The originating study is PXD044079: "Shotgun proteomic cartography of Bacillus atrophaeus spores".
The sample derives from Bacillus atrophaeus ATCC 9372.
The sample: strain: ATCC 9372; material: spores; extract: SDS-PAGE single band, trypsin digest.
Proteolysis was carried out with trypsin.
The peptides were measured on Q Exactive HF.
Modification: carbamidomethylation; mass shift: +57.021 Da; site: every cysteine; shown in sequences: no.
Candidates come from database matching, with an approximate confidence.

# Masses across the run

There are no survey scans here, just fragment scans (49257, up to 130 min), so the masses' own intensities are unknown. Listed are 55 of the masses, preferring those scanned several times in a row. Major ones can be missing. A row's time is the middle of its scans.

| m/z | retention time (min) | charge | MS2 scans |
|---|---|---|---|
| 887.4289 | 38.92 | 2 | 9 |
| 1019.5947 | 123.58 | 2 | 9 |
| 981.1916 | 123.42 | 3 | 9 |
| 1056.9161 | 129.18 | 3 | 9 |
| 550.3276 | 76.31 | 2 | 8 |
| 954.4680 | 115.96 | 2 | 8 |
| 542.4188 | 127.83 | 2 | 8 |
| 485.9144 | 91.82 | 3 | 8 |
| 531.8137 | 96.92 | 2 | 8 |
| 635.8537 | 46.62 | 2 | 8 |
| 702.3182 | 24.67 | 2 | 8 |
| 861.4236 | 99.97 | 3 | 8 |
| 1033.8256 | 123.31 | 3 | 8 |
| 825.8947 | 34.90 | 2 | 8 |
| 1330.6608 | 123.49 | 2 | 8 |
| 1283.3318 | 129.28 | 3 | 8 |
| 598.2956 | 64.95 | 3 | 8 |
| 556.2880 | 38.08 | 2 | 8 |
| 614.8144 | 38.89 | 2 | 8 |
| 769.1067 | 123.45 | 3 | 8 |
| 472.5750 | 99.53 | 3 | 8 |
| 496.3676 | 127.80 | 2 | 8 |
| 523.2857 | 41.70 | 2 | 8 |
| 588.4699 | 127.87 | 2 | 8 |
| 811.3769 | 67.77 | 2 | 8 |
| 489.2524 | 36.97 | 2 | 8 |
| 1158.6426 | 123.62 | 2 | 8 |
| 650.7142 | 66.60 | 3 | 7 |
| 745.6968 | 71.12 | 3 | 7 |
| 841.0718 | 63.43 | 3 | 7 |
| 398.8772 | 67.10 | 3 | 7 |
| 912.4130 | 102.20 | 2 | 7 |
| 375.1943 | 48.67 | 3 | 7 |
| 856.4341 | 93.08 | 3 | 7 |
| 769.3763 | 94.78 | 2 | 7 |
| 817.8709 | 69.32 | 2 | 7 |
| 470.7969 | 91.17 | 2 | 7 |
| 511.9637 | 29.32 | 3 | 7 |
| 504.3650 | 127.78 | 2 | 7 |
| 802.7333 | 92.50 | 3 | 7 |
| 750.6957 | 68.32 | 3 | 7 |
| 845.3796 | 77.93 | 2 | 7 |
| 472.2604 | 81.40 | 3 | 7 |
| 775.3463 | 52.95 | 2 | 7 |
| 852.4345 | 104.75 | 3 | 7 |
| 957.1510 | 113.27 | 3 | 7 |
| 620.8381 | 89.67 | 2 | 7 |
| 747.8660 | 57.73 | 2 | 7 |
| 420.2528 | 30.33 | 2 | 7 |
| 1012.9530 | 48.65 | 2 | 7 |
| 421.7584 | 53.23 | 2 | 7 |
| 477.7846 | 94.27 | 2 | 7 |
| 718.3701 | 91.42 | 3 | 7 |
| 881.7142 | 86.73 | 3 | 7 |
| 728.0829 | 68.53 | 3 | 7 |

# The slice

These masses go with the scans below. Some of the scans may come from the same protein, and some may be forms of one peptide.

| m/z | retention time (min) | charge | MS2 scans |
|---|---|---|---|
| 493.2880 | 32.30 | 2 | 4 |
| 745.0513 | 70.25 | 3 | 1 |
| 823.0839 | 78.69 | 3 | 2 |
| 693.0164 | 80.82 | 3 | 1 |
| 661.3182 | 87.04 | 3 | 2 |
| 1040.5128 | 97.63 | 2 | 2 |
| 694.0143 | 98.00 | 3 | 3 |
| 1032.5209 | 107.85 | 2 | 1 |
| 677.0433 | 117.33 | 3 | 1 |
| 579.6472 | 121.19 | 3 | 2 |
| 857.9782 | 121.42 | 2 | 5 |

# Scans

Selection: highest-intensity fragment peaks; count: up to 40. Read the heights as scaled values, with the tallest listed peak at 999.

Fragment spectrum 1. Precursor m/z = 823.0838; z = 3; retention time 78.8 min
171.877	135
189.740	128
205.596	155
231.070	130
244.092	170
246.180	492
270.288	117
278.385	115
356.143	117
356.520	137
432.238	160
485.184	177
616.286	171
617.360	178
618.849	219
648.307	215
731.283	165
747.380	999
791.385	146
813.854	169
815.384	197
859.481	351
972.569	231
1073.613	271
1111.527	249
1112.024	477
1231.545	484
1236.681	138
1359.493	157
Assignments: y2+ 246.180; y4+ 432.238; y6+ 617.360; y8+ 859.481; y9+ 972.569; y10+ 1073.613; y11+ 1236.681; y11++ 618.849; b5+ 648.307; b6+ 747.380; b10+ 1231.545; b10++ 616.286; b19++ 1111.527; internal-PEE 356.143; internal-PEEE 485.184; b19++ M+1 1112.024
Peptide candidates:
1. SFRQEVPEEEYTIELGKADVK, probability 0.90

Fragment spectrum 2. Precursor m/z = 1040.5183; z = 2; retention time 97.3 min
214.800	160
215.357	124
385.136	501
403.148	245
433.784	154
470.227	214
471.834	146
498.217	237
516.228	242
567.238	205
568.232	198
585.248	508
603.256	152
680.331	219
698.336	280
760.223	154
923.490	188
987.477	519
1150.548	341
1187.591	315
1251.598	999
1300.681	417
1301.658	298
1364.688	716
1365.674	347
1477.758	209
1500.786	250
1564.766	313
Assignments: y9+ 987.477; y11+ 1251.598; y12+ 1364.688; y13+ 1477.758; y14+ 1564.766; b4+ 403.148; b5+ 516.228; b6+ 603.256; b11+ 1150.548; y9-CH4SO+ 923.490; y11-CH4SO+ 1187.591; y12-CH4SO+ 1300.681; y14-CH4SO+ 1500.786; b4-H2O+ 385.136; b5-H2O+ 498.217; b6-H2O+ 585.248; b7-H2O+ 698.336
Peptide candidates:
1. EGTDLSIITYGAM(+15.99)VHESLK, probability 0.90

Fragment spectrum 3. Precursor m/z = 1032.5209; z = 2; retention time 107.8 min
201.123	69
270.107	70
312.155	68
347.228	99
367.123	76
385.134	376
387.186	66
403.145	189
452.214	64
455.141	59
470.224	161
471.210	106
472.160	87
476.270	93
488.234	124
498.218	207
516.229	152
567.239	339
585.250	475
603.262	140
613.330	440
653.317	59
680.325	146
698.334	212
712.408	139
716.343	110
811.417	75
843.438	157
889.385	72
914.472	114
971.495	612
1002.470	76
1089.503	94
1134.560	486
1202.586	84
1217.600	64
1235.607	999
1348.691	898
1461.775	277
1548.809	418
Compared with scan 2, the neutral mass is about 15.99 Da lighter. The peaks in common include scan 2's b4+, b5+ and b6+. Moved by the same mass: that scan's y9+ to 971.495, y11+ to 1235.607, y12+ to 1348.691, y13+ to 1461.775.
Assignments: y3+ 347.228; y4+ 476.270; y5+ 613.330; y7+ 843.438; y8+ 914.472; y9+ 971.495; y10+ 1134.560; y11+ 1235.607; y12+ 1348.691; y13+ 1461.775; y14+ 1548.809; b4+ 403.145; b5+ 516.229; b6+ 603.262; b7+ 716.343; y11-H2O+ 1217.600; b3-H2O+ 270.107; b4-H2O+ 385.134; b5-H2O+ 498.218; b6-H2O+ 585.250; b7-H2O+ 698.334; b8-H2O+ 811.417; a5+ 488.234; internal-LS 201.123; internal-GTDL 387.186
Peptide candidates:
1. EGTDLSIITYGAMVHESLK, probability 0.99

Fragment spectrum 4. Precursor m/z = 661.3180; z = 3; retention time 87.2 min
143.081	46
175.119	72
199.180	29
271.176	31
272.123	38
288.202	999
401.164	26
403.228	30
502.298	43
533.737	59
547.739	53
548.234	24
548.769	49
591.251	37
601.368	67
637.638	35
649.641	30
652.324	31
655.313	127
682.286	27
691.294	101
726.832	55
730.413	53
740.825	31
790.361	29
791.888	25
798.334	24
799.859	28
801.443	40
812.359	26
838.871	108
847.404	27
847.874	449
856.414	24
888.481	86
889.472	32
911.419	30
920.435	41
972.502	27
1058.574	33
Assignments: y1+ 175.119; y2+ 288.202; y3+ 403.228; y4+ 502.298; y5+ 601.368; y6+ 730.413; y7+ 801.443; y8+ 888.481; y10+ 1058.574; y16++ 920.435; y17+++ 637.638; b2+ 143.081; b3+ 272.123; b4+ 401.164; b10++ 547.739; b11++ 591.251; b13++ 691.294; b14++ 740.825; b15++ 790.361; b16++ 847.874; y2-NH3+ 271.176; y15-NH3++ 847.404; y16-H2O++ 911.419; b13-H2O++ 682.286; b16-H2O++ 838.871; parent-H2O+++ 655.313
Peptide candidates:
1. AAEELEKDGISAEVVDLR plus a calcium ion in place of two protons (+37.947 Da), site not determined, probability 0.90

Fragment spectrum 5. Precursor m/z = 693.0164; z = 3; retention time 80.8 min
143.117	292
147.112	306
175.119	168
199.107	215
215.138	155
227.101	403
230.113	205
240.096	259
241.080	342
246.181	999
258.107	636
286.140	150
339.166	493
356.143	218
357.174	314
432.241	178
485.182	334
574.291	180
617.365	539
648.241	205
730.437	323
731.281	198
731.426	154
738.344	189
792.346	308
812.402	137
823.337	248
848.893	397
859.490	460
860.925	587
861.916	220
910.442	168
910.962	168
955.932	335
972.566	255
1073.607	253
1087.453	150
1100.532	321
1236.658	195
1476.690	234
Compared with scan 1, the neutral mass is about 390.20 Da lighter. Shared peaks include that scan's y2+, y4+, y6+, y8+, y9+, y10+ and y11+. Moved by the same mass: that scan's b5+ to 258.107 (b2+ here), b6+ to 357.174 (b3+ here).
Assignments: y1+ 147.112; y2+ 246.181; y4+ 432.241; y6+ 617.365; y7+ 730.437; y8+ 859.490; y9+ 972.566; y10+ 1073.607; y11+ 1236.658; y14++ 812.402; y15++ 860.925; y15+++ 574.291; b2+ 258.107; b3+ 357.174; b2-H2O+ 240.096; b2-NH3+ 241.080; b3-H2O+ 339.166; b7-H2O+ 823.337; b9-H2O+ 1087.453; a2+ 230.113; internal-PE-CO 199.107; internal-TI 215.138; internal-PE 227.101; internal-ADV 286.140; internal-PEE 356.143; internal-PEEE 485.182
Peptide candidates:
1. QEVPEEEYTIELGKADVK, probability 0.99

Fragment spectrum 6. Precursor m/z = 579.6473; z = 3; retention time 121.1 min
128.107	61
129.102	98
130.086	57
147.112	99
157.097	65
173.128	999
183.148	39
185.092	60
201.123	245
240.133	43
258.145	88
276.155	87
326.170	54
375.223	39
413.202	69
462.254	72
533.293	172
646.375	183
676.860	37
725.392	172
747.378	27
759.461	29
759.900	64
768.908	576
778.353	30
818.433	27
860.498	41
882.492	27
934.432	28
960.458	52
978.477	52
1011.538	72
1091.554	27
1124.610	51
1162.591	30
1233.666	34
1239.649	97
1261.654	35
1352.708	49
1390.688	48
Assignments: y1+ 147.112; y2+ 276.155; y3+ 375.223; y4+ 462.254; y5+ 533.293; y6+ 646.375; y7+ 759.461; y8+ 860.498; y9+ 1011.538; y10+ 1124.610; y11+ 1239.649; y12+ 1352.708; y12++ 676.860; y13++ 725.392; y14++ 768.908; y15++ 818.433; b2+ 201.123; b9+ 978.477; b10+ 1091.554; y1-H2O+ 129.102; y1-NH3+ 130.086; y2-H2O+ 258.145; y14-H2O++ 759.900; b9-H2O+ 960.458; a2+ 173.128; internal-SP-CO 157.097; internal-SP 185.092; internal-PLD 326.170; internal-SPLD 413.202
Peptide candidates:
1. TVSPLDIETIIASVEK plus a sodium ion in place of a proton (+21.982 Da), site not determined, probability 0.90

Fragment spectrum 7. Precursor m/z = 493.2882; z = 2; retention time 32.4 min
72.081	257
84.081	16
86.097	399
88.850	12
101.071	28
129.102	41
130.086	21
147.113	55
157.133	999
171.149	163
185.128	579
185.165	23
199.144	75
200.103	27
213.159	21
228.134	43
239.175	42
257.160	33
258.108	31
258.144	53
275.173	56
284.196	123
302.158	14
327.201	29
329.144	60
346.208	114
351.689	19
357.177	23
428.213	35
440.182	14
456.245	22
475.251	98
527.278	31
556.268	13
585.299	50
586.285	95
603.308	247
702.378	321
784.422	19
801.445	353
Assignments: y1+ 147.113; y2+ 275.173; y3+ 346.208; y4+ 475.251; y5+ 603.308; y5++ 302.158; y6+ 702.378; y6++ 351.689; y7+ 801.445; b2+ 185.128; b3+ 284.196; y1-H2O+ 129.102; y1-NH3+ 130.086; y2-H2O+ 257.160; y2-NH3+ 258.144; y5-H2O+ 585.299; y5-NH3+ 586.285; y7-NH3+ 784.422; a2+ 157.133; internal-VV-CO 171.149; internal-IV-CO 185.165; internal-VV 199.144; internal-AQ 200.103; internal-IV 213.159; internal-VQ 228.134; internal-QE 258.108; internal-VVQ 327.201; internal-QEA 329.144; internal-VQE 357.177; internal-VQEA 428.213; internal-VVQE 456.245; imm. V 72.081; imm. K-NH3 84.081; imm. L/I 86.097; imm. Q 101.071
Peptide candidates:
1. AIVVQEAQK, probability 0.99

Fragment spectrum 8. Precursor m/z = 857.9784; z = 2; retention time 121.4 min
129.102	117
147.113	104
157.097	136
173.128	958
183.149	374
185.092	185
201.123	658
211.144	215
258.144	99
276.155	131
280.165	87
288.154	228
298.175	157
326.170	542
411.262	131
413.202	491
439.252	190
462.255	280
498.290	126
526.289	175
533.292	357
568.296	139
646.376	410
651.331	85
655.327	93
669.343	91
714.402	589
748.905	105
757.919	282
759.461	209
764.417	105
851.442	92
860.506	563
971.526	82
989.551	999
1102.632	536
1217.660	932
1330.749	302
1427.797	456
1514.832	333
Compared with scan 6, this peptide measures about 21.98 Da lighter. Shared peaks include that scan's b2+, y1+, y2+, y4+, y5+, y6+, y7+ and y8+. Moved by the same mass, divided by the ion's charge: scan 6's y9+ to 989.551, y10+ to 1102.632, y11+ to 1217.660, y12+ to 1330.749, y13++ to 714.402.
Assignments: y1+ 147.113; y2+ 276.155; y4+ 462.255; y5+ 533.292; y6+ 646.376; y7+ 759.461; y8+ 860.506; y9+ 989.551; y10+ 1102.632; y11+ 1217.660; y12+ 1330.749; y13+ 1427.797; y13++ 714.402; y14+ 1514.832; y14++ 757.919; b2+ 201.123; b3+ 288.154; b5+ 498.290; y1-H2O+ 129.102; y2-H2O+ 258.144; y14-H2O++ 748.905; a2+ 173.128; internal-SP-CO 157.097; internal-PL-CO 183.149; internal-SP 185.092; internal-PL 211.144; internal-SPL-H2O 280.165; internal-SPL 298.175; internal-PLD 326.170; internal-SPLD 413.202; internal-PLDI 439.252; internal-PLDIE 568.296; internal-PLDIET 669.343
Peptide candidates:
1. TVSPLDIETIIASVEK, probability 0.99

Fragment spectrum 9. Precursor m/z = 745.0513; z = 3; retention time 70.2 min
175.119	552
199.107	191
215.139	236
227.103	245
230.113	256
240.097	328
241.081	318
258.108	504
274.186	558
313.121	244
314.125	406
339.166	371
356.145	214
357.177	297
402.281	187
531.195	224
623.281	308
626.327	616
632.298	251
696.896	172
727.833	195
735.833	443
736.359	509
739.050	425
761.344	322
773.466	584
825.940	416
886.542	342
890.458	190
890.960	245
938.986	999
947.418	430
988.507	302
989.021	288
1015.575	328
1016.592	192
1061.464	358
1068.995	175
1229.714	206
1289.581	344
Relative to scan 5, this peptide measures about 156.10 Da heavier. Recurring here: that scan's b2+ and b3+. Shifted by that mass: scan 5's y2+ to 402.281 (y3+ here), y6+ to 773.466 (y7+ here), y7+ to 886.542 (y8+ here), y8+ to 1015.575 (y9+ here), y10+ to 1229.714 (y11+ here).
Assignments: y1+ 175.119; y3+ 402.281; y7+ 773.466; y8+ 886.542; y9+ 1015.575; y11+ 1229.714; y12++ 696.896; y14++ 825.940; y15++ 890.458; y16++ 938.986; y16+++ 626.327; y17++ 988.507; b2+ 258.108; b3+ 357.177; b2-H2O+ 240.097; b2-NH3+ 241.081; b3-H2O+ 339.166; a2+ 230.113; parent-H2O+++ 739.050; internal-PE-CO 199.107; internal-TI 215.139; internal-PE 227.103; internal-PEE 356.145; y15++ M+1 890.960
Peptide candidates:
1. QEVPEEEYTIELGKADVKR, probability 0.99
Looks chimeric with: QADLNWENEDVR, charge 2, m/z 744.84; its peaks: y2+ 274.186; y5+ 632.298; y6+ 761.344; y7+ 947.418; y8+ 1061.464; y10+ 1289.581

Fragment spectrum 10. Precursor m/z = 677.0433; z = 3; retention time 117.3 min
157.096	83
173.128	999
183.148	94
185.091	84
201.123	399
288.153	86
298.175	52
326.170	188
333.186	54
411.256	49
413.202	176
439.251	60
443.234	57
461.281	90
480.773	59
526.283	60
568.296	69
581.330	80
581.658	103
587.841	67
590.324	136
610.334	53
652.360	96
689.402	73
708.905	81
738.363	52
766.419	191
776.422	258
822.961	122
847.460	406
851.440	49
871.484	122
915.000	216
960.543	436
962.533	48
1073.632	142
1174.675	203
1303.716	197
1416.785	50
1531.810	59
Against scan 8, this peptide measures about 314.17 Da heavier. Recurring here: that scan's b2+ and b3+. Moved by the same mass: scan 8's y1+ to 461.281 (y4+ here), y2+ to 590.324 (y5+ here), y4+ to 776.422 (y7+ here), y5+ to 847.460 (y8+ here), y6+ to 960.543 (y9+ here).
Assignments: y3+ 333.186; y4+ 461.281; y5+ 590.324; y7+ 776.422; y8+ 847.460; y9+ 960.543; y9++ 480.773; y10+ 1073.632; y11+ 1174.675; y11++ 587.841; y12+ 1303.716; y12++ 652.360; y13+ 1416.785; y13++ 708.905; y14+ 1531.810; y14++ 766.419; y15++ 822.961; y16++ 871.484; y17++ 915.000; y17+++ 610.334; b2+ 201.123; b3+ 288.153; a2+ 173.128; internal-SP-CO 157.096; internal-SP 185.091; internal-SPL 298.175; internal-PLD 326.170; internal-SPLD 413.202; internal-PLDI 439.251; internal-PLDIE 568.296
Peptide candidates:
1. TVSPLDIETIIASVEKTGR, probability 0.99

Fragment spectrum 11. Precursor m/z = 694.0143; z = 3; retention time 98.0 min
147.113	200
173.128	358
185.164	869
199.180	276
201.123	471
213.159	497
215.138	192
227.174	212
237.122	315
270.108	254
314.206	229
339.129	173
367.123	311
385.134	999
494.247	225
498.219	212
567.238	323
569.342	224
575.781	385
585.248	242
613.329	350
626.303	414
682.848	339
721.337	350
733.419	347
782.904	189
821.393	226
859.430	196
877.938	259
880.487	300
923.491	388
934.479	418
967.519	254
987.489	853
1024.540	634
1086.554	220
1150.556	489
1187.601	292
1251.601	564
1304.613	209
The same neutral mass as scan 2, in a different charge state. The peaks in common include scan 2's b11+, y9+ and y11+.
Assignments: y1+ 147.113; y5+ 613.329; y7+ 859.430; y9+ 987.489; y9++ 494.247; y10++ 575.781; y11+ 1251.601; y11++ 626.303; y12++ 682.848; y14++ 782.904; b11+ 1150.556; y9-CH4SO+ 923.491; y10-CH4SO+ 1086.554; y11-CH4SO+ 1187.601; b3-H2O+ 270.108; b4-H2O+ 385.134; b5-H2O+ 498.219; b6-H2O+ 585.248; internal-LS-CO 173.128; internal-II-CO 199.180; internal-LS 201.123; internal-IT 215.138; internal-II 227.174; internal-LSI 314.206
Peptide candidates:
1. EGTDLSIITYGAM(+15.99)VHESLK, probability 0.99
Looks chimeric with: GGTFGSFSTSIGLR, charge 2, m/z 693.85; its peaks: y7+ 733.419; y8+ 880.487; y9+ 967.519; y10+ 1024.540

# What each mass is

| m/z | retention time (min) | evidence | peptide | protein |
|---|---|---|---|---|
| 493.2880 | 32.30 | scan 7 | AIVVQEAQK | Pyruvate dehydrogenase (E1 subunit beta) (A0ABN3ZBK5) |
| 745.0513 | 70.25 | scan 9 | QEVPEEEYTIELGKADVKR | Pyruvate dehydrogenase (E1 subunit beta) (A0ABN3ZBK5) |
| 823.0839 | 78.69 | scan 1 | SFRQEVPEEEYTIELGKADVK | Pyruvate dehydrogenase (E1 subunit beta) (A0ABN3ZBK5) |
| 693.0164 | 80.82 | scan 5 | QEVPEEEYTIELGKADVK | Pyruvate dehydrogenase (E1 subunit beta) (A0ABN3ZBK5) |
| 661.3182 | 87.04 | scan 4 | AAEELEKDGISAEVVDLR and a calcium ion in place of two protons (+37.947 Da), position not fixed by the fragments | Pyruvate dehydrogenase (E1 subunit beta) (A0ABN3ZBK5) |
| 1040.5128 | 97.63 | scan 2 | EGTDLSIITYGAM(+15.99)VHESLK | Pyruvate dehydrogenase (E1 subunit beta) (A0ABN3ZBK5) |
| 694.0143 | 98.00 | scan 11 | EGTDLSIITYGAM(+15.99)VHESLK | Pyruvate dehydrogenase (E1 subunit beta) (A0ABN3ZBK5) |
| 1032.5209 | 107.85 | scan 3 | EGTDLSIITYGAMVHESLK | Pyruvate dehydrogenase (E1 subunit beta) (A0ABN3ZBK5) |
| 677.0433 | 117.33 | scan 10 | TVSPLDIETIIASVEKTGR | Pyruvate dehydrogenase (E1 subunit beta) (A0ABN3ZBK5) |
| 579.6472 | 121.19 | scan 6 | TVSPLDIETIIASVEK with a sodium ion in place of a proton (+21.982 Da); the site is not settled | Pyruvate dehydrogenase (E1 subunit beta) (A0ABN3ZBK5) |
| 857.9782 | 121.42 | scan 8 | TVSPLDIETIIASVEK | Pyruvate dehydrogenase (E1 subunit beta) (A0ABN3ZBK5) |

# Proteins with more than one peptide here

- Scans 1, 2, 3, 4, 5, 6, 7, 8, 9, 10 and 11: 8 peptides of Pyruvate dehydrogenase (E1 subunit beta) (BATR1942_05065, A0ABN3ZBK5). These scans cover residues 179-265 of its 325 residues.